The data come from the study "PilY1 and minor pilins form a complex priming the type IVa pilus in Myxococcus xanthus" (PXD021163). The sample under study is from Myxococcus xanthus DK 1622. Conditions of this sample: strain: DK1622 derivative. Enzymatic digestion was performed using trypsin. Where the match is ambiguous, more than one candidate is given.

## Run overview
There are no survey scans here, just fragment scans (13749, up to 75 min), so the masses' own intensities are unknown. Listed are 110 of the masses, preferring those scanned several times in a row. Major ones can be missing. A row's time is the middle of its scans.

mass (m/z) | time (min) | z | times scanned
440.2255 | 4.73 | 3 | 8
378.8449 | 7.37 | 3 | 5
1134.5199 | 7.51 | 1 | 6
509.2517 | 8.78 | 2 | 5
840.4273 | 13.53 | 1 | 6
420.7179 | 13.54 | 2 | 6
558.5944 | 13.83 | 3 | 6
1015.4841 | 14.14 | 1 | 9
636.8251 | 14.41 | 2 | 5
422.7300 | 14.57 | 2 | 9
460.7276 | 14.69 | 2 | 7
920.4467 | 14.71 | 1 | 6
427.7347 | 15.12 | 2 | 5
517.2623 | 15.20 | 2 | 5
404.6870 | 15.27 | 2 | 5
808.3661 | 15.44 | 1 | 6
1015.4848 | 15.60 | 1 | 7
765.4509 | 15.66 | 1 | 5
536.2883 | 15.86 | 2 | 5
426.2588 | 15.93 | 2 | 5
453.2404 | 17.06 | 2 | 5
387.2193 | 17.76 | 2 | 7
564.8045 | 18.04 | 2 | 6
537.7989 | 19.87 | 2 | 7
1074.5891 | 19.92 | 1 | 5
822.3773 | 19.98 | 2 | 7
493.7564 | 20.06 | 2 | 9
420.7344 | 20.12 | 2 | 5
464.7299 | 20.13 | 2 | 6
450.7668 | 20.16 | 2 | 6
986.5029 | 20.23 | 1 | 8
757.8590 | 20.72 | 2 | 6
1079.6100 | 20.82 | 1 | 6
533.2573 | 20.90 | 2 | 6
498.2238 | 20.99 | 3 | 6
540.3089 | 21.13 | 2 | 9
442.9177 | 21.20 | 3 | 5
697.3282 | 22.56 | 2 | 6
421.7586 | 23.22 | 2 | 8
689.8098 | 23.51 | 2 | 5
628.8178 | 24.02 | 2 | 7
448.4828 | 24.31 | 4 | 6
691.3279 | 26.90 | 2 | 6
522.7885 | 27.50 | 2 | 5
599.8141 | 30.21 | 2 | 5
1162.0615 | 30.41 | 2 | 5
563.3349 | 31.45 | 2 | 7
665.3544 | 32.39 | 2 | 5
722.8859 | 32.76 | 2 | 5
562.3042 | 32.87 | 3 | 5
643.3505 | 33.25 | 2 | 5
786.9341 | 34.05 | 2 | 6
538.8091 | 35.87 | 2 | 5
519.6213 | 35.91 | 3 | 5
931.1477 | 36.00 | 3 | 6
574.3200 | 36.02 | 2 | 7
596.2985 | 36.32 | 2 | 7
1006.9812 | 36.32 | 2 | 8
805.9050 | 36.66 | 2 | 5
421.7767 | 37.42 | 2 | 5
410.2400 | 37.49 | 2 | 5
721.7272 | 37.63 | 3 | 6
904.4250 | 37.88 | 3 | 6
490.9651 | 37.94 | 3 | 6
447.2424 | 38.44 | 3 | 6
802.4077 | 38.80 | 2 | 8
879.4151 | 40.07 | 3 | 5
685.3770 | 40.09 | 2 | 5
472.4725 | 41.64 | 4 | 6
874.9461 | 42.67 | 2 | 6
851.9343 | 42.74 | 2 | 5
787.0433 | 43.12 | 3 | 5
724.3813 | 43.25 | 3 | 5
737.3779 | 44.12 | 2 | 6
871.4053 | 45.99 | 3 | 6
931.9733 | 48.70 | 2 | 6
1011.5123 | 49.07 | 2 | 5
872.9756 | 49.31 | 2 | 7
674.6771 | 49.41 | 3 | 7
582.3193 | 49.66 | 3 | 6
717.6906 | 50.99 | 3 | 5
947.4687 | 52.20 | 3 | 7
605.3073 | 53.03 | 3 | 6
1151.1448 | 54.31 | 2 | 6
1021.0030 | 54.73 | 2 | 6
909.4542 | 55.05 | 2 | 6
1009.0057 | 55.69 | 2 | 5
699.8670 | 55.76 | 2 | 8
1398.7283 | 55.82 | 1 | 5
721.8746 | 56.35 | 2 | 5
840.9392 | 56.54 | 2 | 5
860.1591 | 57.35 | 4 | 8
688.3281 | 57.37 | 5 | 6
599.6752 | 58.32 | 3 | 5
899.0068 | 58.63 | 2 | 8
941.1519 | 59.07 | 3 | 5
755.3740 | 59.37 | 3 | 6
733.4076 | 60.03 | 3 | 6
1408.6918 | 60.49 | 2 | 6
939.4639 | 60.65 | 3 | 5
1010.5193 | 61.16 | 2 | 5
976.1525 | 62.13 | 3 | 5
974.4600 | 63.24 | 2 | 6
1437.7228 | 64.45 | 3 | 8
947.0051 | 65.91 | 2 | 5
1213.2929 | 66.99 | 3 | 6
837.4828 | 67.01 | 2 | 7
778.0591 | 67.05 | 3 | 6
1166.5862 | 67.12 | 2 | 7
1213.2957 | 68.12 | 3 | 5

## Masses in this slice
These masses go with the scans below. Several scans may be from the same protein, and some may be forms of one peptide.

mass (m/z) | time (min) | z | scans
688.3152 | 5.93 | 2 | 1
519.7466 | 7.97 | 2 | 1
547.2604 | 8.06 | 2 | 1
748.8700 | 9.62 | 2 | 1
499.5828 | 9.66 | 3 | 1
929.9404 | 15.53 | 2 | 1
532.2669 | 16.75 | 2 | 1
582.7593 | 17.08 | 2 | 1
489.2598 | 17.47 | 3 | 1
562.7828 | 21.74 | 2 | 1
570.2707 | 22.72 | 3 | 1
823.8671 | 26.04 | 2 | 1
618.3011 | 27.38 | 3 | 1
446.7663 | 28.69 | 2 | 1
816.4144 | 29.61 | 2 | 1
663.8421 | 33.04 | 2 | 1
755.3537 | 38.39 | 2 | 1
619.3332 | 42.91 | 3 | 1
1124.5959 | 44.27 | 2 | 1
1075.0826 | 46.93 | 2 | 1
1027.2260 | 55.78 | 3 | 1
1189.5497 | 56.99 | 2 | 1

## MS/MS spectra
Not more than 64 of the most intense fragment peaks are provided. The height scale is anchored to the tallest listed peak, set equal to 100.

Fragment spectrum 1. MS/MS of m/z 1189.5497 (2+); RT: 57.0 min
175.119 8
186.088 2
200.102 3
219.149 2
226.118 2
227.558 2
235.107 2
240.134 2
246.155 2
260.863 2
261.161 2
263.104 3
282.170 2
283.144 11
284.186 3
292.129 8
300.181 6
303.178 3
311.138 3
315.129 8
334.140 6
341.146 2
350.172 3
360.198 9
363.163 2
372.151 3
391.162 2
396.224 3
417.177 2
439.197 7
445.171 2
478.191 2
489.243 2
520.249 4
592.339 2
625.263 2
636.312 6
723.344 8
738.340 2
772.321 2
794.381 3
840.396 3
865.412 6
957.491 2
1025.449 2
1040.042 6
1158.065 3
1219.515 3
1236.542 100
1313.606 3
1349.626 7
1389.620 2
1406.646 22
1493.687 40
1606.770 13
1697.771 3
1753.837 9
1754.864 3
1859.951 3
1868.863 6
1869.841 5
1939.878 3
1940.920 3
Ions assigned: 175.119 is y1+ +R; 246.155 is y2+ +A; 360.198 is y3+ +N; 489.243 is y4+ +E; 636.312 is y5+ +F; 723.344 is y6+ +S; 794.381 is y7+ +A; 865.412 is y8+ +A; 1025.449 is y9+ +C[Carbamidomethyl]; 1236.542 is y11+ +PN; 1349.626 is y12+ +L; 1406.646 is y13+ +G; 1493.687 is y14+ +S; 1606.770 is y15+ +L; 1753.837 is y16+ +F; 1868.863 is y17+ +D; 1939.878 is y18+ +A; 311.138 is b2+ +FY; 439.197 is b3+ +Q; 625.263 is b5+ +AD; 772.321 is b6+ +F; 1219.515 is y11-NH3+; 1389.620 is y13-NH3+; 738.340 is y14-H2O++; 283.144 is a2+; 186.088 is internal NA; 200.102 is internal QA; 235.107 is internal SF; 261.161 is internal FL; 263.104 is internal DF; 292.129 is internal YQ; 315.129 is internal QAD; 334.140 is internal ADF; 391.162 is internal FEN; 478.191 is internal YQAD
Rank 1: FYQADFLSGLPNC[Carbamidomethyl]AASFENAR
Confidence: 0.99
Alternatives: n/a

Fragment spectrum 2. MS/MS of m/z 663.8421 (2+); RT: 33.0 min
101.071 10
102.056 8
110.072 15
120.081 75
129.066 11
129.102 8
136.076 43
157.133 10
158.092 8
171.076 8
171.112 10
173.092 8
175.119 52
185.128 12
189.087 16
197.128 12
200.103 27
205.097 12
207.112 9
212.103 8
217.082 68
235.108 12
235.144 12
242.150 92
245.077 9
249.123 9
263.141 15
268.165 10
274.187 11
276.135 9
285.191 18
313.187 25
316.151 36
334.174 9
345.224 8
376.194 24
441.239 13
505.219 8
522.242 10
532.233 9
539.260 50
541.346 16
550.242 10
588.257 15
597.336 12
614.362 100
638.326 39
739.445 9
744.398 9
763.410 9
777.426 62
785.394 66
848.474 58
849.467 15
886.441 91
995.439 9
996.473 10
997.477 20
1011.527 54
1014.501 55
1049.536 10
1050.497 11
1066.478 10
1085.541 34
Ions assigned: 175.119 is y1+ +R; 614.362 is y6+; 777.426 is y7+ +Y; 1011.527 is y9+ +YA; 217.082 is b2+ +TD; 316.151 is b3+ +V; 158.092 is y1-NH3+; 597.336 is y6-NH3+; 189.087 is a2+; 334.174 is internal VYA; 136.076 is imm(Y)
Rank 1: TDVYAYPASALR
Confidence: 0.90
Alternatives: n/a

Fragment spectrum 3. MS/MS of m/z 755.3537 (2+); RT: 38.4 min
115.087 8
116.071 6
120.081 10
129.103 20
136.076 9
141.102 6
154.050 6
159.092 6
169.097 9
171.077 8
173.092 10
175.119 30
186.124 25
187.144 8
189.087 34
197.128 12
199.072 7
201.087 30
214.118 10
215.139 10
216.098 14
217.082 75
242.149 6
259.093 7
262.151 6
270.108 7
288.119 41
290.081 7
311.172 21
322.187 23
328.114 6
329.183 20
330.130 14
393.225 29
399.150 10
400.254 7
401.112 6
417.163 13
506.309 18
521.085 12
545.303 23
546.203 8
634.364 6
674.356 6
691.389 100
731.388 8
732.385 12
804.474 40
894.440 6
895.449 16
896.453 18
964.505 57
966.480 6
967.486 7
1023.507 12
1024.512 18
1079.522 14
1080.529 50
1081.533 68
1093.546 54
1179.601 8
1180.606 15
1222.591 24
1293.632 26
Ions assigned: 175.119 is y1+ +R; 322.187 is y2+ +F; 393.225 is y3+ +A; 506.309 is y4+ +L; 634.364 is y5+ +Q; 691.389 is y6+ +G; 804.474 is y7+ +I; 964.505 is y8+ +C[Carbamidomethyl]; 1093.546 is y9+ +E; 1222.591 is y10+ +E; 1293.632 is y11+ +A; 217.082 is b2+ +SE; 288.119 is b3+ +A; 417.163 is b4+ +E; 546.203 is b5+ +E; 199.072 is b2-H2O+; 270.108 is b3-H2O+; 399.150 is b4-H2O+; 189.087 is a2+; 173.092 is internal EA-CO; 201.087 is internal EA; 242.149 is internal QL; 259.093 is internal EE; 290.081 is internal EC[Carbamidomethyl]; 330.130 is internal EAE; 120.081 is imm(F)
Rank 1: SEAEEC[Carbamidomethyl]IGQLAFR
Confidence: 0.99
Alternatives: n/a
Further peaks fit a co-eluting peptide: LTNVGGAYWPSVSR/2 at m/z 753.89, with 215.139 is b2+; 262.151 is y2+; 329.183 is b3+; 545.303 is y5+; 731.388 is y6+; 1079.522 is y10+

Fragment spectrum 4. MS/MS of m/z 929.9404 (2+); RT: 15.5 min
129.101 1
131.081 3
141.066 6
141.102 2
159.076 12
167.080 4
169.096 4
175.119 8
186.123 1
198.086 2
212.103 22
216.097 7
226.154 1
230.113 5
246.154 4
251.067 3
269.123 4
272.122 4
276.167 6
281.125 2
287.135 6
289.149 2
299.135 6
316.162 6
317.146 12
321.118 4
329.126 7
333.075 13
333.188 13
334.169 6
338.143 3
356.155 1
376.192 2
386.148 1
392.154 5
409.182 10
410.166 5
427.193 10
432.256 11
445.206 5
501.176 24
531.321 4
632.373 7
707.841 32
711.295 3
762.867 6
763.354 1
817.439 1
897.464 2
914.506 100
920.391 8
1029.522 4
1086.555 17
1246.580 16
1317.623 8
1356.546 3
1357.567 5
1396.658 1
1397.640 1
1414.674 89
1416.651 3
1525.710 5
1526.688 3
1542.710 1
Ions assigned: 175.119 is y1+ +R; 246.154 is y2+ +A; 333.188 is y3+ +S; 432.256 is y4+ +V; 531.321 is y5+ +V; 632.373 is y6+ +T; 914.506 is y9+ +PGQ; 1086.555 is y11+ +GD; 1246.580 is y12+ +C[Carbamidomethyl]; 1317.623 is y13+ +A; 1414.674 is y14+ +P; 707.841 is y14++; 159.076 is b2+ +GT; 230.113 is b3+ +A; 317.146 is b4+ +S; 445.206 is b5+ +Q; 1526.688 is b16+; 316.162 is y3-NH3+; 1396.658 is y14-H2O+; 1397.640 is y14-NH3+; 1525.710 is y15-NH3+; 762.867 is y15-H2O++; 763.354 is y15-NH3++; 141.066 is b2-H2O+; 212.103 is b3-H2O+; 299.135 is b4-H2O+; 427.193 is b5-H2O+; 131.081 is a2+; 289.149 is a4+; 141.102 is internal PA-CO; 169.096 is internal PA; 198.086 is internal SQ-H2O; 216.097 is internal SQ; 269.123 is internal ASQ-H2O; 287.135 is internal ASQ; 329.126 is internal PAC[Carbamidomethyl]; 386.148 is internal PAC[Carbamidomethyl]G; 501.176 is internal PAC[Carbamidomethyl]GD
Rank 1: GTASQPAC[Carbamidomethyl]GDPGQTVVSAR
Confidence: 0.99
Alternatives: n/a

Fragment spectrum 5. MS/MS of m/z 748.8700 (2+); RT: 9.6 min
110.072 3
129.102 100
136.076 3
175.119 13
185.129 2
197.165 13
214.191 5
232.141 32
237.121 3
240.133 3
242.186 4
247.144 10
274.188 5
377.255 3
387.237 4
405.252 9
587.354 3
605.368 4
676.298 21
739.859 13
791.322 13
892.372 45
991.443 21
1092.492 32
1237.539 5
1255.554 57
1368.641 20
Ions assigned: 175.119 is y1+ +R; 232.141 is y2+ +G; 676.298 is y6+; 791.322 is y7+ +D; 892.372 is y8+ +T; 991.443 is y9+ +V; 1092.492 is y10+ +T; 1255.554 is y11+ +Y; 1368.641 is y12+ +I; 242.186 is b2+ +KI; 405.252 is b3+ +Y; 605.368 is b5+ +TV; 1237.539 is y11-H2O+; 387.237 is b3-H2O+; 587.354 is b5-H2O+; 214.191 is a2+; 377.255 is a3+; 739.859 is p-H2O++; 136.076 is imm(Y)
Rank 1: KIYTVTDSNQDGR
Confidence: 0.99
Alternatives: n/a

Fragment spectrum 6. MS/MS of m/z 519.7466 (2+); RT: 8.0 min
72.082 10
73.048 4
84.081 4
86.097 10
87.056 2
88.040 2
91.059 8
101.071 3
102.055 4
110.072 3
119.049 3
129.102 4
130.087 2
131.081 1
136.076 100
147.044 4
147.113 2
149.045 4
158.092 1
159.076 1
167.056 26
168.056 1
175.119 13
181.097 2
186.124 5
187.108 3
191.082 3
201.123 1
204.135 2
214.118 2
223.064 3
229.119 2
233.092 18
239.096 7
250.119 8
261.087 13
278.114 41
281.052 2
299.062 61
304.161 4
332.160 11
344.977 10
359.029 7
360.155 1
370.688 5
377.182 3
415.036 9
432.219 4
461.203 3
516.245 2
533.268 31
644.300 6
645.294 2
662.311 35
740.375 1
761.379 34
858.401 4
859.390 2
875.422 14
Ions assigned: 175.119 is y1+ +R; 304.161 is y2+ +E; 432.219 is y3+ +Q; 533.268 is y4+ +T; 662.311 is y5+ +E; 761.379 is y6+ +V; 875.422 is y7+ +N; 278.114 is b2+ +YN; 377.182 is b3+ +V; 158.092 is y1-NH3+; 516.245 is y4-NH3+; 644.300 is y5-H2O+; 858.401 is y7-NH3+; 261.087 is b2-NH3+; 360.155 is b3-NH3+; 250.119 is a2+; 186.124 is internal NV-CO; 201.123 is internal VE-CO; 214.118 is internal NV; 229.119 is internal VE; 72.082 is imm(V); 87.056 is imm(N); 101.071 is imm(Q); 102.055 is imm(E); 136.076 is imm(Y)
Rank 1: YNVETQER
Confidence: 0.99
Alternatives: n/a

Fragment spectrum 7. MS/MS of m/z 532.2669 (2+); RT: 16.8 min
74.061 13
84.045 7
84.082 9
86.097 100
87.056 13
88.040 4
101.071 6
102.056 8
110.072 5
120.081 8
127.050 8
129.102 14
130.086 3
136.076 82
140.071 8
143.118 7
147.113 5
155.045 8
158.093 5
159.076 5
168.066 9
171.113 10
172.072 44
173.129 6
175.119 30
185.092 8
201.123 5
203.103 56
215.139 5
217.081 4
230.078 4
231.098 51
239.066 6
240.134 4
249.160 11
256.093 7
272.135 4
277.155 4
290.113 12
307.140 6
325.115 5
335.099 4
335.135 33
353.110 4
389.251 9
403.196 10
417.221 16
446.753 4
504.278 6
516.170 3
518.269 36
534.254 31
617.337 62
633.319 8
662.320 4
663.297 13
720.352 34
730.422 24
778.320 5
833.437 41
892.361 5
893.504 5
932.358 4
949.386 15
Ions assigned: 175.119 is y1+ +R; 389.251 is y3+ +TI; 504.278 is y4+ +D; 633.319 is y5+ +E; 720.352 is y6+ +S; 833.437 is y7+ +L; 417.221 is y7++; 231.098 is b2+ +TE; 158.093 is y1-NH3+; 74.061 is a1+; 203.103 is a2+; 84.045 is imm(E-H2O); 86.097 is imm(L/I); 88.040 is imm(D); 102.056 is imm(E)
Rank 1: TELSEDTIR
Confidence: 0.99
Alternatives: n/a

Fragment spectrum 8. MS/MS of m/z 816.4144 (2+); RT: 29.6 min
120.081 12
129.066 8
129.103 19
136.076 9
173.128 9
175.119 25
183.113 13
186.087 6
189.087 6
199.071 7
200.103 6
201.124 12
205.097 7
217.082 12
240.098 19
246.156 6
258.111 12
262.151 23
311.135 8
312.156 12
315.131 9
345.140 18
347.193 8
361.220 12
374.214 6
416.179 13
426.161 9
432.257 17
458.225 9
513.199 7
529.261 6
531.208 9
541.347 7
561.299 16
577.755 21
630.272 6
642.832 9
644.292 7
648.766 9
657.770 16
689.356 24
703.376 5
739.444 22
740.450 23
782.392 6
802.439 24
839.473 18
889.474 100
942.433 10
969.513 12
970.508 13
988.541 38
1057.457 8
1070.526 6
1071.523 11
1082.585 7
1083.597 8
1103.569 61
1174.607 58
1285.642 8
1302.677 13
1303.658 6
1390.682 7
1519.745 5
Ions assigned: 175.119 is y1+ +R; 262.151 is y2+ +S; 361.220 is y3+ +V; 432.257 is y4+ +A; 561.299 is y5+ +E; 689.356 is y6+ +Q; 802.439 is y7+ +L; 889.474 is y8+ +S; 988.541 is y9+ +V; 1103.569 is y10+ +D; 1174.607 is y11+ +A; 201.124 is b2+ +IS; 458.225 is b4+ +EQ; 529.261 is b5+ +A; 644.292 is b6+ +D; 1071.523 is b10+; 1285.642 is y12-NH3+; 642.832 is y12-H2O++; 183.113 is b2-H2O+; 312.156 is b3-H2O+; 173.128 is a2+; 189.087 is internal SE-CO; 199.071 is internal SE-H2O; 200.103 is internal QA; 217.082 is internal SE; 240.098 is internal EQ-H2O; 258.111 is internal EQ; 315.131 is internal QAD; 345.140 is internal SEQ; 416.179 is internal SEQA
Rank 1: ISEQADVSLQEAVSR
Confidence: 0.99
Alternatives: n/a

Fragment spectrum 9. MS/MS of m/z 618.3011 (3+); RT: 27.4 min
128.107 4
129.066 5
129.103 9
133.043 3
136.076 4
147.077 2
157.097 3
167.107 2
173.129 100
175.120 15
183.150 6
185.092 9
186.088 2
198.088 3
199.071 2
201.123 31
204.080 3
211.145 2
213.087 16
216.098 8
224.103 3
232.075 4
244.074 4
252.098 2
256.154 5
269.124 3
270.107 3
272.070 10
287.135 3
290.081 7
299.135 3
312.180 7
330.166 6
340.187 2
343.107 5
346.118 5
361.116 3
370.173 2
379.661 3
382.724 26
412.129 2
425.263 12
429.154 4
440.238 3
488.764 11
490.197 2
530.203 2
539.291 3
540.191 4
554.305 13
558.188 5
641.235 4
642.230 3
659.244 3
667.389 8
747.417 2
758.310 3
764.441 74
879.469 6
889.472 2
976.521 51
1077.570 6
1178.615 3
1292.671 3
Ions assigned: 175.120 is y1+ +R; 312.180 is y2+ +H; 425.263 is y3+ +L; 554.305 is y4+ +E; 667.389 is y5+ +L; 764.441 is y6+ +P; 382.724 is y6++; 879.469 is y7+ +D; 440.238 is y7++; 976.521 is y8+ +P; 488.764 is y8++; 1077.570 is y9+ +T; 539.291 is y9++; 1178.615 is y10+ +T; 1292.671 is y11+ +N; 201.123 is b2+ +TV; 330.166 is b3+ +E; 490.197 is b4+ +C[Carbamidomethyl]; 747.417 is y6-NH3+; 758.310 is b7-H2O+; 173.129 is a2+; 183.150 is internal PL-CO; 185.092 is internal PD-CO; 186.088 is internal AN; 198.088 is internal NT-H2O; 204.080 is internal C[Carbamidomethyl]A-CO; 211.145 is internal PL; 213.087 is internal PD; 216.098 is internal NT; 232.075 is internal C[Carbamidomethyl]A; 269.124 is internal ANT-H2O; 272.070 is internal EC[Carbamidomethyl]-H2O; 287.135 is internal ANT; 290.081 is internal EC[Carbamidomethyl]; 340.187 is internal PLE; 343.107 is internal EC[Carbamidomethyl]A-H2O; 346.118 is internal C[Carbamidomethyl]AN; 361.116 is internal EC[Carbamidomethyl]A; 133.043 is imm(C(cam))
Rank 1: TVEC[Carbamidomethyl]ANTTPDPLELHR
Confidence: 0.99
Alternatives: n/a

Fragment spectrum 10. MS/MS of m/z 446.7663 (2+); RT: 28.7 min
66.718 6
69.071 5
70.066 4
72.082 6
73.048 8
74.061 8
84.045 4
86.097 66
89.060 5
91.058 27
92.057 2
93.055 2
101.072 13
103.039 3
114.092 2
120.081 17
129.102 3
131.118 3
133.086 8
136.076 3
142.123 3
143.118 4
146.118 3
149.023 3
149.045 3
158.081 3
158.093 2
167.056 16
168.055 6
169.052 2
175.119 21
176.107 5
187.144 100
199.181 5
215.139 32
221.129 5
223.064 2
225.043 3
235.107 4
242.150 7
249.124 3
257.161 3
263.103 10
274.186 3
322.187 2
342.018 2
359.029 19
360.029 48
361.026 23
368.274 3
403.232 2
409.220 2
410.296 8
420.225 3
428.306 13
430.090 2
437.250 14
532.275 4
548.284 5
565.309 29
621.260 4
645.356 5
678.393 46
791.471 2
Ions assigned: 175.119 is y1+ +R; 274.186 is y2+ +V; 437.250 is y3+ +Y; 565.309 is y4+ +Q; 678.393 is y5+ +I; 791.471 is y6+ +L; 215.139 is b2+ +TL; 158.093 is y1-NH3+; 257.161 is y2-NH3+; 420.225 is y3-NH3+; 548.284 is y4-NH3+; 74.061 is a1+; 187.144 is a2+; 242.150 is internal IQ; 72.082 is imm(V); 84.045 is imm(Q-NH3); 86.097 is imm(L/I); 101.072 is imm(Q); 136.076 is imm(Y)
Rank 1: TLIQYVR
Confidence: 0.99
Alternatives: n/a

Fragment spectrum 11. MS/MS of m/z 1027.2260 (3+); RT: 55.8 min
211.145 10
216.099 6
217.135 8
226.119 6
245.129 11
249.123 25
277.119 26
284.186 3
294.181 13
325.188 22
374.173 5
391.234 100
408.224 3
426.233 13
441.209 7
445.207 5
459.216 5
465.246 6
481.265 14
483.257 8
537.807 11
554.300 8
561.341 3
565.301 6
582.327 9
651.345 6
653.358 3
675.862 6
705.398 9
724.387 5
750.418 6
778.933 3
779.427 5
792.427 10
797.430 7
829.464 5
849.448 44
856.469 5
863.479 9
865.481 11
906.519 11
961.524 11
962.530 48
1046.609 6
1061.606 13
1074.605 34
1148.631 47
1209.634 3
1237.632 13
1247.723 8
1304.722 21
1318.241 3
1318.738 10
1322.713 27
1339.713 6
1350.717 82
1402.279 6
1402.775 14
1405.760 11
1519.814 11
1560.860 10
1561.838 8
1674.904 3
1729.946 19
Ions assigned: 294.181 is y2+ +FK; 391.234 is y3+ +P; 561.341 is y5+ +GI; 705.398 is y7+ +GS; 792.427 is y8+ +S; 849.448 is y9+ +G; 962.530 is y10+ +I; 1061.606 is y11+ +V; 1148.631 is y12+ +S; 1304.722 is y14+ +GV; 1405.760 is y15+ +T; 1519.814 is y16+ +N; 1729.946 is y18+ +PL; 865.481 is y18++; 1318.241 is y27++; 1402.279 is y29++ +PA; 277.119 is b2+ +FE; 374.173 is b3+ +P; 445.207 is b4+ +A; 797.430 is b7+ +PVR; 1237.632 is b12+; 1350.717 is b13+ +L; 675.862 is b13++; 724.387 is b14++ +P; 1560.860 is b15+ +L; 1674.904 is b16+ +N; 856.469 is y18-H2O++; 779.427 is b7-H2O+; 249.123 is a2+; 1209.634 is a12+; 211.145 is internal LP; 216.099 is internal NT; 217.135 is internal PF-CO; 245.129 is internal PF; 325.188 is internal PLN; 426.233 is internal PLNT; 441.209 is internal PGNTA; 483.257 is internal PLNTG; 582.327 is internal PLNTGV; 1402.775 is y29++ iso1
Rank 1: FEPAPVRPGNTALPLNTGVSVIGSGSGIPFK
Confidence: 0.99
Alternatives: n/a

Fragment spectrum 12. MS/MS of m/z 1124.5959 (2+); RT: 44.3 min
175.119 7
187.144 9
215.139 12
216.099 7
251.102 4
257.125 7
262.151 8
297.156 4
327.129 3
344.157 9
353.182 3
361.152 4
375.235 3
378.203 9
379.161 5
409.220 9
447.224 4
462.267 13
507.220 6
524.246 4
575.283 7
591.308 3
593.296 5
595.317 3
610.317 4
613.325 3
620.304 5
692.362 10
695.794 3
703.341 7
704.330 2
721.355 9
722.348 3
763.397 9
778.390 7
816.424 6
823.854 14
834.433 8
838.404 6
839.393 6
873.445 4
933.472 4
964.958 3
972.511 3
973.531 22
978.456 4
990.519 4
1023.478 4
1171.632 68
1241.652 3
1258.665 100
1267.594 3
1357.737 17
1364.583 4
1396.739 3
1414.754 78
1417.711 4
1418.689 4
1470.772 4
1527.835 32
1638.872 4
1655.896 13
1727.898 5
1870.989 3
Ions assigned: 175.119 is y1+ +R; 262.151 is y2+ +S; 375.235 is y3+ +I; 462.267 is y4+ +S; 591.308 is y5+ +E; 692.362 is y6+ +T; 763.397 is y7+ +A; 973.531 is y9+ +PL; 1171.632 is y11+ +PT; 1258.665 is y12+ +S; 1357.737 is y13+ +V; 1414.754 is y14+ +G; 1527.835 is y15+ +L; 1655.896 is y16+ +Q; 1870.989 is y18+ +SQ; 215.139 is b2+ +TL; 378.203 is b3+ +Y; 593.296 is b5+ +SQ; 721.355 is b6+ +Q; 834.433 is b7+ +L; 990.519 is b9+ +GV; 1396.739 is y14-H2O+; 1638.872 is y16-NH3+; 447.224 is b4-H2O+; 575.283 is b5-H2O+; 703.341 is b6-H2O+; 704.330 is b6-NH3+; 816.424 is b7-H2O+; 873.445 is b8-H2O+; 972.511 is b9-H2O+; 187.144 is a2+; 216.099 is internal SQ; 251.102 is internal YS; 257.125 is internal QQ; 344.157 is internal SQQ; 361.152 is internal YSQ-H2O; 379.161 is internal YSQ; 507.220 is internal YSQQ
Rank 1: TLYSQQLGVSPTPLATESISR
Confidence: 0.99
Alternatives: n/a

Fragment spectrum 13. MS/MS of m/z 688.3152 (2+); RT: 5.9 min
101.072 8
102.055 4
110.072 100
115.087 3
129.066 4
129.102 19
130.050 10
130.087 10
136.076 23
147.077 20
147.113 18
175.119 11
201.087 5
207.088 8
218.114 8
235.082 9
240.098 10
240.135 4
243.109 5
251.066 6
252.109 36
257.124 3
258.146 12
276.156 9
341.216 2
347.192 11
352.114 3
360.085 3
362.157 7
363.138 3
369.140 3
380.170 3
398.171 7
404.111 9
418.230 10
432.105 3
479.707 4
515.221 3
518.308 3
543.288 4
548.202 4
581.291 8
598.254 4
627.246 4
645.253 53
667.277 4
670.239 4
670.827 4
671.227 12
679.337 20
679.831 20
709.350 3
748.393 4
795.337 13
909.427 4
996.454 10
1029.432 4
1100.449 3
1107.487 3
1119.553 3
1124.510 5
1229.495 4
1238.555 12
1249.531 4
Ions assigned: 147.113 is y1+ +K; 276.156 is y2+ +E; 347.192 is y3+ +A; 418.230 is y4+ +A; 581.291 is y5+ +Y; 709.350 is y6+ +Q; 909.427 is y8+ +AE; 996.454 is y9+ +S; 1124.510 is y10+ +Q; 1238.555 is y11+ +N; 252.109 is b2+ +HN; 380.170 is b3+ +Q; 667.277 is b6+ +SAE; 795.337 is b7+ +Q; 398.171 is b7++; 479.707 is b8++ +Y; 1029.432 is b9+ +A; 515.221 is b9++; 1229.495 is b11+ +AE; 129.102 is y1-H2O+; 130.087 is y1-NH3+; 258.146 is y2-H2O+; 1107.487 is y10-NH3+; 235.082 is b2-NH3+; 362.157 is b3-H2O+; 363.138 is b3-NH3+; 201.087 is internal AE; 243.109 is internal NQ; 101.072 is imm(Q); 102.055 is imm(E); 110.072 is imm(H); 136.076 is imm(Y)
Rank 1: HNQSAEQYAAEK
Confidence: 0.99
Alternatives: n/a

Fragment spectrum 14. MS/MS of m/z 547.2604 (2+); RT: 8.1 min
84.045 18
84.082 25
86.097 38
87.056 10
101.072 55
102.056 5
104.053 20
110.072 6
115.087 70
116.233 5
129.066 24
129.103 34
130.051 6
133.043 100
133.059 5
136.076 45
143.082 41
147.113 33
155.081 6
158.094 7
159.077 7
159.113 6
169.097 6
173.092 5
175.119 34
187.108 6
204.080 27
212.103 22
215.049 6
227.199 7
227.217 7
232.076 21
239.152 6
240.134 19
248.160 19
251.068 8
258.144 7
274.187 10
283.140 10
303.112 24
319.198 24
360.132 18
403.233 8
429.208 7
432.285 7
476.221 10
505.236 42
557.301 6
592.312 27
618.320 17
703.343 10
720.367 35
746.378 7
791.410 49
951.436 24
Ions assigned: 147.113 is y1+ +K; 248.160 is y2+ +T; 319.198 is y3+ +A; 432.285 is y4+ +L; 592.312 is y5+ +C[Carbamidomethyl]; 720.367 is y6+ +Q; 791.410 is y7+ +A; 951.436 is y8+ +C[Carbamidomethyl]; 476.221 is y8++; 143.082 is b2+ +AA; 303.112 is b3+ +C[Carbamidomethyl]; 129.103 is y1-H2O+; 703.343 is y6-NH3+; 115.087 is a2+; 360.132 is internal C[Carbamidomethyl]AQ; 84.045 is imm(Q-NH3); 84.082 is imm(K-NH3); 86.097 is imm(L/I); 101.072 is imm(Q); 133.043 is imm(C(cam))
Rank 1: AAC[Carbamidomethyl]AQC[Carbamidomethyl]LATK
Confidence: 0.99
Alternatives: n/a

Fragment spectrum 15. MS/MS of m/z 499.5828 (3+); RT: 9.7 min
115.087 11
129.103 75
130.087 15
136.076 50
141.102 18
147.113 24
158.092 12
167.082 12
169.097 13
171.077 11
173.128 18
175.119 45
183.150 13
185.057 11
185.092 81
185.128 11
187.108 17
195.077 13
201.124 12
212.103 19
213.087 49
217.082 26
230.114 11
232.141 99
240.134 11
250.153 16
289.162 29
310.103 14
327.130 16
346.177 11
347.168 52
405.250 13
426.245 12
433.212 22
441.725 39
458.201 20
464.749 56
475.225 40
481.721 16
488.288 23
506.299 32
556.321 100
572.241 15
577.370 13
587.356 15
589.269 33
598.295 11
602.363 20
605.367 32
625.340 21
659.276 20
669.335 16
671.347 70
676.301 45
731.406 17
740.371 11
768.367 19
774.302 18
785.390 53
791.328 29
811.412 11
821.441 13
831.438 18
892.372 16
The same neutral mass as scan 5, at another charge and at about the same time. The peaks in common include scan 5's b3+, b5+, y1+, y2+, y6+, y7+ and y8+.
Ions assigned: 175.119 is y1+ +R; 232.141 is y2+ +G; 347.168 is y3+ +D; 475.225 is y4+ +Q; 589.269 is y5+ +N; 676.301 is y6+ +S; 791.328 is y7+ +D; 892.372 is y8+ +T; 405.250 is b3+ +KIY; 506.299 is b4+ +T; 605.367 is b5+ +V; 821.441 is b7+ +TD; 158.092 is y1-NH3+; 458.201 is y4-NH3+; 572.241 is y5-NH3+; 659.276 is y6-NH3+; 774.302 is y7-NH3+; 488.288 is b4-H2O+; 587.356 is b5-H2O+; 577.370 is a5+; 136.076 is imm(Y)
Rank 1: KIYTVTDSNQDGR
Confidence: 0.99
Alternatives: n/a

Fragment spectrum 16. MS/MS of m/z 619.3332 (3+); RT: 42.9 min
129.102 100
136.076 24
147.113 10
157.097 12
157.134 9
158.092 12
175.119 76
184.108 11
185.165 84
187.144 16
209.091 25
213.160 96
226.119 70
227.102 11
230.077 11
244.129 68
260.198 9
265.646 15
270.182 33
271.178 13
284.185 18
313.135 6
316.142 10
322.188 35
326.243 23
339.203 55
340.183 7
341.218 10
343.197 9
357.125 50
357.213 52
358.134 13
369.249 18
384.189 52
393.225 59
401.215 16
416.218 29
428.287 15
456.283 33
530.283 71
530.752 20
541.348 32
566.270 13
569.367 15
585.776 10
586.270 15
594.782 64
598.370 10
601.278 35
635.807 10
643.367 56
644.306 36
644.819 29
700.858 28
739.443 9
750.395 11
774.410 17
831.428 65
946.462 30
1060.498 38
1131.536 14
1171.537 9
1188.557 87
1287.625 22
Ions assigned: 175.119 is y1+ +R; 322.188 is y2+ +F; 393.225 is y3+ +A; 530.283 is y4+ +H; 265.646 is y4++; 643.367 is y5+ +L; 774.410 is y6+ +M; 831.428 is y7+ +G; 416.218 is y7++; 946.462 is y8+ +D; 1060.498 is y9+ +N; 530.752 is y9++; 1131.536 is y10+ +A; 566.270 is y10++; 1188.557 is y11+ +G; 594.782 is y11++; 1287.625 is y12+ +V; 700.858 is y13++ +L; 750.395 is y14++ +V; 244.129 is b2+ +DK; 357.213 is b3+ +L; 456.283 is b4+ +V; 569.367 is b5+ +L; 158.092 is y1-NH3+; 1171.537 is y11-NH3+; 585.776 is y11-H2O++; 586.270 is y11-NH3++; 635.807 is y12-NH3++; 226.119 is b2-H2O+; 227.102 is b2-NH3+; 339.203 is b3-H2O+; 340.183 is b3-NH3+; 428.287 is a4+; 129.102 is internal VG-CO; 157.097 is internal VG; 185.165 is internal LV-CO; 213.160 is internal LV; 230.077 is internal ND; 270.182 is internal LVG; 326.243 is internal LVL; 341.218 is internal LVGA; 358.134 is internal GAND; 369.249 is internal VLVG
Rank 1: DKLVLVGANDGMLHAFR
Confidence: 0.99
Alternatives: n/a

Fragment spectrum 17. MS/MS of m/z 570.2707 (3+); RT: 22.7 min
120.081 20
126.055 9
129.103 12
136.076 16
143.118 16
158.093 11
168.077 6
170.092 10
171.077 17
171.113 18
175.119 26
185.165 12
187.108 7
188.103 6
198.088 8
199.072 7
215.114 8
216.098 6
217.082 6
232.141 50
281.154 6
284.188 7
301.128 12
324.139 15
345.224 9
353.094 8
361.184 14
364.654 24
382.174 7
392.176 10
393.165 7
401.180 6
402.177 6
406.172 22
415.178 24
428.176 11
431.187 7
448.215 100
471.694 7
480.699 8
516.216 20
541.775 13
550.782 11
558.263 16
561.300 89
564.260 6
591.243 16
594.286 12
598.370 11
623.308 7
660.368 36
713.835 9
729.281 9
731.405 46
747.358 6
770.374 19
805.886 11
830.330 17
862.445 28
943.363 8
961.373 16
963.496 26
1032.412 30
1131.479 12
Ions assigned: 175.119 is y1+ +R; 232.141 is y2+ +G; 361.184 is y3+ +E; 448.215 is y4+ +S; 561.300 is y5+ +I; 281.154 is y5++; 660.368 is y6+ +V; 731.405 is y7+ +A; 862.445 is y8+ +M; 963.496 is y9+ +T; 550.782 is y10++ +H; 747.358 is y13++ +TEY; 216.098 is b2+ +QS; 158.093 is y1-NH3+; 215.114 is y2-NH3+; 431.187 is y4-NH3+; 541.775 is y10-H2O++; 623.308 is y11-H2O++; 198.088 is b2-H2O+; 199.072 is b2-NH3+; 428.176 is b4-H2O+; 591.243 is b5-H2O+; 729.281 is b6-NH3+; 364.654 is b6-H2O++; 830.330 is b7-NH3+; 415.178 is b7-H2O++; 961.373 is b8-NH3+; 480.699 is b8-H2O++; 1032.412 is b9-NH3+; 516.216 is b9-H2O++; 1131.479 is b10-NH3+; 188.103 is a2+; 143.118 is internal AV-CO; 171.113 is internal AV; 217.082 is internal SE; 301.128 is internal YH; 402.177 is internal YHT; 136.076 is imm(Y)
Rank 1: QSTEYHTMAVISEGR
Confidence: 0.99
Alternatives: n/a

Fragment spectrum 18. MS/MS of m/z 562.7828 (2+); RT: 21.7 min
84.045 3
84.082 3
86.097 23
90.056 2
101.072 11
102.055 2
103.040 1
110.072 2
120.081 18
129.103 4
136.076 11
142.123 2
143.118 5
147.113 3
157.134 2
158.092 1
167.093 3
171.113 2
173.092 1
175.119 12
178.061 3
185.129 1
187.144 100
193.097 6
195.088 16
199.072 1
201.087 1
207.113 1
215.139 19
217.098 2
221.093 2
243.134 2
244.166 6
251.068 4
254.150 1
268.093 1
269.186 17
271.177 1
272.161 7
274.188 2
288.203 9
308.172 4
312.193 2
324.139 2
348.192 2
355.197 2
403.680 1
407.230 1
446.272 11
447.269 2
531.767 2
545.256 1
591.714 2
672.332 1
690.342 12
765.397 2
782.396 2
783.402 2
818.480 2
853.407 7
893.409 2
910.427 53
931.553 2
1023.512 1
Ions assigned: 175.119 is y1+ +R; 288.203 is y2+ +I; 446.272 is y4+ +SA; 690.342 is y6+ +ED; 853.407 is y7+ +Y; 910.427 is y8+ +G; 1023.512 is y9+ +L; 215.139 is b2+ +TL; 272.161 is b3+ +G; 158.092 is y1-NH3+; 271.177 is y2-NH3+; 672.332 is y6-H2O+; 893.409 is y8-NH3+; 254.150 is b3-H2O+; 187.144 is a2+; 244.166 is a3+; 143.118 is internal LG-CO; 157.134 is internal AI-CO; 171.113 is internal LG; 185.129 is internal AI; 193.097 is internal GY-CO; 221.093 is internal GY; 84.045 is imm(E-H2O); 86.097 is imm(L/I); 102.055 is imm(E); 136.076 is imm(Y)
Rank 1: TLGYEDSAIR
Confidence: 0.99
Alternatives: n/a

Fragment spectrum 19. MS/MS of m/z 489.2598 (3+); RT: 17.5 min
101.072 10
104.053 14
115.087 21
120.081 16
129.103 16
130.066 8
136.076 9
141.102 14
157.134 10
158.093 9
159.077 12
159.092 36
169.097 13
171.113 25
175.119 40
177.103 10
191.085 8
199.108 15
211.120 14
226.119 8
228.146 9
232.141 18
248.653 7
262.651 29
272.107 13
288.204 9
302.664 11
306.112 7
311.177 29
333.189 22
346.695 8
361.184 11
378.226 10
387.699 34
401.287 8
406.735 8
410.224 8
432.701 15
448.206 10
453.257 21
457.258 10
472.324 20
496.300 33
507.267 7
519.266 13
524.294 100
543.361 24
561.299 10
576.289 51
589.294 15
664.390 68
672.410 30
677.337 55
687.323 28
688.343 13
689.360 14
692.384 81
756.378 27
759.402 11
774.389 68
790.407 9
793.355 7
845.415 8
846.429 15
Ions assigned: 175.119 is y1+ +R; 333.189 is y3+ +AS; 519.266 is y4+ +W; 576.289 is y5+ +G; 677.337 is y6+ +T; 774.389 is y7+ +P; 387.699 is y7++; 507.267 is y10++ +APA; 228.146 is b2+ +AR; 453.257 is b4+ +PQ; 524.294 is b5+ +A; 262.651 is b5++; 311.177 is b6++ +P; 692.384 is b7+ +A; 346.695 is b7++; 158.093 is y1-NH3+; 756.378 is y7-H2O+; 689.360 is y13-NH3++; 211.120 is b2-NH3+; 302.664 is b6-NH3++; 496.300 is a5+; 664.390 is a7+; 141.102 is internal AP-CO; 159.077 is internal TG; 169.097 is internal AP; 171.113 is internal PT-CO; 199.108 is internal PT; 226.119 is internal PQ; 101.072 is imm(Q); 159.092 is imm(W)
Rank 1: ARPQAPAPTGWASR
Confidence: 0.99
Alternatives: n/a

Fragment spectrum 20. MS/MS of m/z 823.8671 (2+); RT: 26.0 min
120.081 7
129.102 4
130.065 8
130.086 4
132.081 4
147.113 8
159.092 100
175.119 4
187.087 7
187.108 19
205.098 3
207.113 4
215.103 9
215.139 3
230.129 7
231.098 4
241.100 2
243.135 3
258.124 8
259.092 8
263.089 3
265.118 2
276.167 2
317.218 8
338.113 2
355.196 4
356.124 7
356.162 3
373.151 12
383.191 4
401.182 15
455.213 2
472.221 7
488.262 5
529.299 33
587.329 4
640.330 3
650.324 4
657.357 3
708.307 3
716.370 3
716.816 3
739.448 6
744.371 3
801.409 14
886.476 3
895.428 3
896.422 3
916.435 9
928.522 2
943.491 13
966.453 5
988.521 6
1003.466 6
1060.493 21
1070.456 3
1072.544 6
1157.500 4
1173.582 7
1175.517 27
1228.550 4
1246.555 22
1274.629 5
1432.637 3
Ions assigned: 147.113 is y1+ +K; 317.218 is y3+ +GI; 529.299 is y5+ +PD; 657.357 is y6+ +Q; 801.409 is y8+ +GS; 916.435 is y9+ +D; 1003.466 is y10+ +S; 1060.493 is y11+ +G; 1175.517 is y12+ +D; 1246.555 is y13+ +A; 1432.637 is y14+ +W; 716.816 is y14++; 215.103 is b2+ +DV; 401.182 is b3+ +W; 472.221 is b4+ +A; 129.102 is y1-H2O+; 130.086 is y1-NH3+; 640.330 is y6-NH3+; 1157.500 is y12-H2O+; 1228.550 is y13-H2O+; 708.307 is y14-NH3++; 187.108 is a2+; 230.129 is internal WA-CO; 258.124 is internal WA; 373.151 is internal WAD; 383.191 is internal PDGI; 159.092 is imm(W)
Rank 1: DVWADGSDGSQPDGIK
Confidence: 0.99
Alternatives: n/a

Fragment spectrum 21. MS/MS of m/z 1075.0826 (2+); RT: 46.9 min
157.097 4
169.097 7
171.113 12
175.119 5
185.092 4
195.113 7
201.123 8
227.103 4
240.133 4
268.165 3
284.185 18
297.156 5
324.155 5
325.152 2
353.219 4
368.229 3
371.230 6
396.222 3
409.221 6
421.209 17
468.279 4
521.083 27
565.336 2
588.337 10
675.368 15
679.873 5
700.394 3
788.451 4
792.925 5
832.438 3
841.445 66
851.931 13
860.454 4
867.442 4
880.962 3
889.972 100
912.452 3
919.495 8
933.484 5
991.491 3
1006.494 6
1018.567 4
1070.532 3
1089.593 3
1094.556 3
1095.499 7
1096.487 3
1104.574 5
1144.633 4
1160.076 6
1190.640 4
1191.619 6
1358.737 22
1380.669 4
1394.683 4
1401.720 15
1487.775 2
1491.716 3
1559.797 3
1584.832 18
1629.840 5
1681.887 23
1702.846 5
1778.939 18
Ions assigned: 588.337 is y6+; 675.368 is y7+ +S; 788.451 is y8+ +I; 919.495 is y9+ +M; 1018.567 is y10+ +V; 1089.593 is y11+ +A; 1190.640 is y12+ +T; 1358.737 is y14+ +PA; 679.873 is y14++; 1487.775 is y15+ +E; 1584.832 is y16+ +P; 792.925 is y16++; 1681.887 is y17+ +P; 841.445 is y17++; 1778.939 is y18+ +P; 889.972 is y18++; 933.484 is y19++ +S; 171.113 is b2+ +AV; 371.230 is b4+ +LS; 468.279 is b5+ +P; 565.336 is b6+ +P; 832.438 is y17-H2O++; 880.962 is y18-H2O++; 353.219 is b4-H2O+; 157.097 is internal SP-CO; 169.097 is internal PA; 185.092 is internal SP; 195.113 is internal PP; 201.123 is internal LS; 227.103 is internal PE; 324.155 is internal PPE; 421.209 is internal PPPE
Rank 1: AVLSPPPEPATAVMISPTGSVK
Confidence: 0.99
Alternatives: n/a

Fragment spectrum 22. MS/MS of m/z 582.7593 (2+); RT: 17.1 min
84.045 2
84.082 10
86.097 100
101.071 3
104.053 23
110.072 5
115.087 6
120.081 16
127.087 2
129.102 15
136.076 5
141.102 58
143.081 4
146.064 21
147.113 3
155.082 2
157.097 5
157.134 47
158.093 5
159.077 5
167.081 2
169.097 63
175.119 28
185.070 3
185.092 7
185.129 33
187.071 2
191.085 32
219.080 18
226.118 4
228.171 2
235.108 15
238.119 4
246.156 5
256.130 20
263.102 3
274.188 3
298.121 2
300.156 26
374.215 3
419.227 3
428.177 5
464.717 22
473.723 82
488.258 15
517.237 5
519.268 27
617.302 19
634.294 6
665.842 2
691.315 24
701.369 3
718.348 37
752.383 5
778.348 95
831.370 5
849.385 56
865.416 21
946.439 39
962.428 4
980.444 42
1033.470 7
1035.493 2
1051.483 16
Ions assigned: 175.119 is y1+ +R; 519.268 is y4+ +SAW; 634.294 is y5+ +D; 691.315 is y6+ +G; 778.348 is y7+ +S; 849.385 is y8+ +A; 946.439 is y9+ +P; 473.723 is y9++; 1033.470 is y10+ +S; 517.237 is y10++; 219.080 is b2+ +MS; 158.093 is y1-NH3+; 831.370 is y8-H2O+; 464.717 is y9-H2O++; 298.121 is b3-H2O+; 191.085 is a2+; 141.102 is internal PA-CO; 157.097 is internal SP-CO; 159.077 is internal AS; 167.081 is internal SP-H2O; 169.097 is internal PA; 185.092 is internal SP; 238.119 is internal SPA-H2O; 256.130 is internal SPA; 428.177 is internal PASGD; 104.053 is imm(M)
Rank 1: MSPASGDSAWR
Confidence: 0.98
Alternatives: n/a
Further peaks fit a co-eluting peptide: LADFTENQAR/2 at m/z 582.79, with 185.129 is b2+; 246.156 is y2+; 300.156 is b3+; 374.215 is y3+; 488.258 is y4+; 617.302 is y5+; 718.348 is y6+; 865.416 is y7+; 980.444 is y8+; 1051.483 is y9+

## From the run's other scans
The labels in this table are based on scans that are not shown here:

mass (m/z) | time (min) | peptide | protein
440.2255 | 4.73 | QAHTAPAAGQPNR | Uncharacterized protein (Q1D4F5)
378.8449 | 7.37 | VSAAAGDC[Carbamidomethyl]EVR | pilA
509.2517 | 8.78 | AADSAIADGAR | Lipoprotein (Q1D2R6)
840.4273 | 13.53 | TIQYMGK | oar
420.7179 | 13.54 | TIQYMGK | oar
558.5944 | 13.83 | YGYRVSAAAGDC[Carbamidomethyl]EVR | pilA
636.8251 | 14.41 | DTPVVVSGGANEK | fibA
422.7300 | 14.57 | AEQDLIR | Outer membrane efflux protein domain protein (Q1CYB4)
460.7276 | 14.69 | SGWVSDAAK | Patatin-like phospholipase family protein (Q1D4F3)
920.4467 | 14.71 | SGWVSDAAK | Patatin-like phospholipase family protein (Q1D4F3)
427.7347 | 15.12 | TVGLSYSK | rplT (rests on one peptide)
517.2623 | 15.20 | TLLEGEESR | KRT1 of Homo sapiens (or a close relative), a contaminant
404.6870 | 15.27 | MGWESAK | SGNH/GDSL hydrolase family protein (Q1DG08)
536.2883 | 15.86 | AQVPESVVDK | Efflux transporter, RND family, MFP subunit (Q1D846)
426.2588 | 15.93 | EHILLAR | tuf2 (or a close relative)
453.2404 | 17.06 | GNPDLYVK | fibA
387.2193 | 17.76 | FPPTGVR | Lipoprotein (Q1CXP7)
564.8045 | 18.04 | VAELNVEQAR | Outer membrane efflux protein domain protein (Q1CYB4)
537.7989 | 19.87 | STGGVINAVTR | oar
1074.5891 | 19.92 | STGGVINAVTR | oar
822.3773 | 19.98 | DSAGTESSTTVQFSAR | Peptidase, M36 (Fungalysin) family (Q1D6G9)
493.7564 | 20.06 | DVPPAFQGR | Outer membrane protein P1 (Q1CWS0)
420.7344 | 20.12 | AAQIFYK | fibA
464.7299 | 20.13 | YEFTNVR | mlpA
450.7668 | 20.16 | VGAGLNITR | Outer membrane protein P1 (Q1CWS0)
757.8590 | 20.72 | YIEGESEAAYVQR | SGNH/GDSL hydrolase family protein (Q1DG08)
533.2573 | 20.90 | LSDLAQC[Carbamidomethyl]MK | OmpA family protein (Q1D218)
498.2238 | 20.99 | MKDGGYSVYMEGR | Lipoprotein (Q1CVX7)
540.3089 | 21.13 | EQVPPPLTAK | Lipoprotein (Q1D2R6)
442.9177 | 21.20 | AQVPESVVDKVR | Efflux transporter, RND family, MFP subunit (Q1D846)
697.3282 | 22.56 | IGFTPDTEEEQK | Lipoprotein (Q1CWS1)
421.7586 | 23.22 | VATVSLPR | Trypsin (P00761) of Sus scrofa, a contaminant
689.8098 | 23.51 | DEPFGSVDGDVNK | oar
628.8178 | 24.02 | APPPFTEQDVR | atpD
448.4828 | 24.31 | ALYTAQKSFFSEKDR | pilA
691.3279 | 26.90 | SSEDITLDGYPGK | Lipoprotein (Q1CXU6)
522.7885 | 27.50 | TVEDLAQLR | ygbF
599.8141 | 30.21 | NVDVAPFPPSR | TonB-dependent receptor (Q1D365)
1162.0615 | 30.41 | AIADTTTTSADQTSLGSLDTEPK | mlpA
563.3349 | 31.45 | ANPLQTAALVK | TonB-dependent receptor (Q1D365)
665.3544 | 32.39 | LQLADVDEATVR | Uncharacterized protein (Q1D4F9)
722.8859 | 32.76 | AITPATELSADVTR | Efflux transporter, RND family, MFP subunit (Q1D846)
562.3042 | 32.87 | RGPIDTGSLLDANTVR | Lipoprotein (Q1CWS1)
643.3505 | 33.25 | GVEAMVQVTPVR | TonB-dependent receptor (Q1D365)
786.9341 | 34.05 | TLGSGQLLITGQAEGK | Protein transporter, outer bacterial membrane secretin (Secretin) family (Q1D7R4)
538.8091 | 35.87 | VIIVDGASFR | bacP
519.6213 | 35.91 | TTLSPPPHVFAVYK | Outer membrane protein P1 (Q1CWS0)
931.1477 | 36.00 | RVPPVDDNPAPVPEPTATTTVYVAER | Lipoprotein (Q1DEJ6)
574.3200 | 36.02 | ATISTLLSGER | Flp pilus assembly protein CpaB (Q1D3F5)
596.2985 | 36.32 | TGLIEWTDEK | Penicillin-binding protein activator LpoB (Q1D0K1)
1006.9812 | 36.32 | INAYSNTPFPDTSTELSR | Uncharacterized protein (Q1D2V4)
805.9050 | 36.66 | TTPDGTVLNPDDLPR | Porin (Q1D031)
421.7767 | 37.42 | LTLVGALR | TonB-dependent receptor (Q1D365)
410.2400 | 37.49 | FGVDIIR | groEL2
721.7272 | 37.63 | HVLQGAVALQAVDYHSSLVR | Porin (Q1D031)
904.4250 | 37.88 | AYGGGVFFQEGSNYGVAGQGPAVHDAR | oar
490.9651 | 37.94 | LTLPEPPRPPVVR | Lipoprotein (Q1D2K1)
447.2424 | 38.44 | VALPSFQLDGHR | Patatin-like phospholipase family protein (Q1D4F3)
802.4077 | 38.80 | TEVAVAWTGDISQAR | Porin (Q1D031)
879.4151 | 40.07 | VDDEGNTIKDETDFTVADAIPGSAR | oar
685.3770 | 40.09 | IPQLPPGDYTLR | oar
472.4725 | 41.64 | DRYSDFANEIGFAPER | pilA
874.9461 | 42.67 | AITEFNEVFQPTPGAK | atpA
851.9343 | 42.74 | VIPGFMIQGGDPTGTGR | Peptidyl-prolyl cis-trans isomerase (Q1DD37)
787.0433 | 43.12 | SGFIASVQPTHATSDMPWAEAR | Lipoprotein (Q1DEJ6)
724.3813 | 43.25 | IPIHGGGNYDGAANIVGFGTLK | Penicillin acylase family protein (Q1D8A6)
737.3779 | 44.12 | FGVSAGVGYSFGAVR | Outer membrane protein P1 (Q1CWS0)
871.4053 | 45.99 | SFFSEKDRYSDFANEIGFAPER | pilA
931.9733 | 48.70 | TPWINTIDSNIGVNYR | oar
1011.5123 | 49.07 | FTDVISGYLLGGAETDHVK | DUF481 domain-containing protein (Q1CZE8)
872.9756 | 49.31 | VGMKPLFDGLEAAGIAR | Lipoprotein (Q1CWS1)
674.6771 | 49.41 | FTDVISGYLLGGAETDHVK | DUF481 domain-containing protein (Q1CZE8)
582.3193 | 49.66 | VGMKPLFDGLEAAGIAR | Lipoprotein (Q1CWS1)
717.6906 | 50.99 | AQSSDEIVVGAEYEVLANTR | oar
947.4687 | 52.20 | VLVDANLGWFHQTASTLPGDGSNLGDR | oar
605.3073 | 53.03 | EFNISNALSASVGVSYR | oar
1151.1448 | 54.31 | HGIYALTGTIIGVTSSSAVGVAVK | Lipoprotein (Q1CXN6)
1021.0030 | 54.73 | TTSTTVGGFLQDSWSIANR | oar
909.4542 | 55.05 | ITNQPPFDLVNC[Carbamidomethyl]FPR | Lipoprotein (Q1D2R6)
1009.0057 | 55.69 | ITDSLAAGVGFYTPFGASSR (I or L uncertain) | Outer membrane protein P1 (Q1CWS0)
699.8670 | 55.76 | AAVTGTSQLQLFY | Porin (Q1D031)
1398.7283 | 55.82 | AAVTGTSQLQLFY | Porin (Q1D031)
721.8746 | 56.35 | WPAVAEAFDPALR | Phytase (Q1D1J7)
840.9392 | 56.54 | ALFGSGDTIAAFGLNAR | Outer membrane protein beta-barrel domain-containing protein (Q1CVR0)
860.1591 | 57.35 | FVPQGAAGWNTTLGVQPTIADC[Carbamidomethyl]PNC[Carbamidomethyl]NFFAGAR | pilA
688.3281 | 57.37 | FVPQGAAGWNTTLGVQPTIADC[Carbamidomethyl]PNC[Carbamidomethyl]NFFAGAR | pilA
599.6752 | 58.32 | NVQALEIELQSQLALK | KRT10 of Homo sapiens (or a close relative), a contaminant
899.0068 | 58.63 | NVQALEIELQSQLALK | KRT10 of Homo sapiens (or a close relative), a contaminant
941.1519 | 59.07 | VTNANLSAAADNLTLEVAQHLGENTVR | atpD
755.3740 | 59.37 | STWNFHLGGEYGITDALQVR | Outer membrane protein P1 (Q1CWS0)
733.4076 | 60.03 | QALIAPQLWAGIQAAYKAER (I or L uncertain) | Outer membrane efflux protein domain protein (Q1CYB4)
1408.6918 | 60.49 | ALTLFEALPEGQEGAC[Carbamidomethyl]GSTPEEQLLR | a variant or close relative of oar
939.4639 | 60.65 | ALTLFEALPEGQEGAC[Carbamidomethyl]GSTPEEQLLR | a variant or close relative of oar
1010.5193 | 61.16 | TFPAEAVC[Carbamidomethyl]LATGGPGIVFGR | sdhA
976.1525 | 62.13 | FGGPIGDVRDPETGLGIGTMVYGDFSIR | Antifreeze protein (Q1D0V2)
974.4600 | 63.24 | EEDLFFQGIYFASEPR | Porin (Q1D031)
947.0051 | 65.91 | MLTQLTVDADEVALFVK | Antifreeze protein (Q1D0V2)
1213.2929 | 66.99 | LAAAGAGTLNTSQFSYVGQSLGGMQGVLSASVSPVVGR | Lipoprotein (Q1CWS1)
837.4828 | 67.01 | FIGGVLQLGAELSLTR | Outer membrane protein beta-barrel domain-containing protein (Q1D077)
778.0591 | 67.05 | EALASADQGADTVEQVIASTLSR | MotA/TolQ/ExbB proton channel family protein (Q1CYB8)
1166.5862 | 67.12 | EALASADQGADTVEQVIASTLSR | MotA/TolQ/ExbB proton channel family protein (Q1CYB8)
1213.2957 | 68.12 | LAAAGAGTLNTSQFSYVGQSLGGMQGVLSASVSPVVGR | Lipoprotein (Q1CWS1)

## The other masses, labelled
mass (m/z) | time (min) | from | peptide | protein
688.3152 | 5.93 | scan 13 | HNQSAEQYAAEK | Uncharacterized protein (Q1D7E0)
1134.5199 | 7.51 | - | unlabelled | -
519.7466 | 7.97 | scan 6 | YNVETQER | Uncharacterized protein (Q1DCK1)
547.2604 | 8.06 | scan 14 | AAC[Carbamidomethyl]AQC[Carbamidomethyl]LATK | Uncharacterized protein (Q1DCK1)
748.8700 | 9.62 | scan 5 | KIYTVTDSNQDGR | Uncharacterized protein (Q1DCK1)
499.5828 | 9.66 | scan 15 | KIYTVTDSNQDGR | Uncharacterized protein (Q1DCK1)
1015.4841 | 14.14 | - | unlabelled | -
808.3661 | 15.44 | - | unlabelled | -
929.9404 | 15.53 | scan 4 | GTASQPAC[Carbamidomethyl]GDPGQTVVSAR | Uncharacterized protein (Q1DCK1)
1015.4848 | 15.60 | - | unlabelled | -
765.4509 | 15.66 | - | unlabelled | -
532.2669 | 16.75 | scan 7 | TELSEDTIR | Mechanosensitive ion channel/cyclic nucleotide-binding domain protein (Q1D8K7)
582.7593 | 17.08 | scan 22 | MSPASGDSAWR | Uncharacterized protein (Q1DCK1)
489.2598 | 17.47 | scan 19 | ARPQAPAPTGWASR | Uncharacterized protein (Q1D7E0)
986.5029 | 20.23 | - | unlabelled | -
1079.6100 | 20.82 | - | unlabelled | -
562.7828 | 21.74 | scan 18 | TLGYEDSAIR | Mechanosensitive ion channel/cyclic nucleotide-binding domain protein (Q1D8K7)
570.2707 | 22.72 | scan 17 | QSTEYHTMAVISEGR | Uncharacterized protein (Q1DCK1)
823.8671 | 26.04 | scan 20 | DVWADGSDGSQPDGIK | Uncharacterized protein (Q1DCK1)
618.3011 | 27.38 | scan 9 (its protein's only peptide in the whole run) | TVEC[Carbamidomethyl]ANTTPDPLELHR | murE (rests on one peptide)
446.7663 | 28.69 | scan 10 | TLIQYVR | Uncharacterized protein (Q1DCK1)
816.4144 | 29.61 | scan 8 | ISEQADVSLQEAVSR | Uncharacterized protein (Q1DB12)
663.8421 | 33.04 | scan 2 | TDVYAYPASALR | Serine protease (Q1DER8)
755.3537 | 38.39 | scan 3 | SEAEEC[Carbamidomethyl]IGQLAFR | Uncharacterized protein (Q1DB12)
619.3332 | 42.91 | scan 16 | DKLVLVGANDGMLHAFR | Uncharacterized protein (Q1DCK1)
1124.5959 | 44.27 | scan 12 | TLYSQQLGVSPTPLATESISR | Uncharacterized protein (Q1DCK1)
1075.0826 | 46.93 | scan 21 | AVLSPPPEPATAVMISPTGSVK | Uncharacterized protein (Q1DCK1)
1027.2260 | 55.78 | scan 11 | FEPAPVRPGNTALPLNTGVSVIGSGSGIPFK | Serine protease (Q1DER8)
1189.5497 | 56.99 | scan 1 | FYQADFLSGLPNC[Carbamidomethyl]AASFENAR | Uncharacterized protein (Q1DCK1)
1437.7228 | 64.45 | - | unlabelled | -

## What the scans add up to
- Scans 1, 4, 5, 6, 10, 12, 14, 15, 16, 17, 20, 21 and 22: 12 peptides of Uncharacterized protein (MXAN_1365, Q1DCK1). These scans cover residues 189-198, 506-516, 589-601, 689-695, 747-767, 788-804, 861-891, 961-968, 1196-1214, 1398-1418 and 1423-1444 of its 1494 residues.
- Scans 2 and 11: 2 peptides of Serine protease (MXAN_0587, Q1DER8). These scans cover residues 56-67 and 201-231 of its 439 residues.
- Scans 3 and 8: 2 peptides of Uncharacterized protein (MXAN_1917, Q1DB12). These scans cover residues 112-126 and 151-163 of its 203 residues.
- Scans 7 and 18: 2 peptides of Mechanosensitive ion channel/cyclic nucleotide-binding domain protein (MXAN_2799, Q1D8K7). These scans cover residues 292-301 and 352-360 of its 525 residues.
- Scans 13 and 19: 2 peptides of Uncharacterized protein (MXAN_3234, Q1D7E0). These scans cover residues 67-78 and 107-120 of its 322 residues.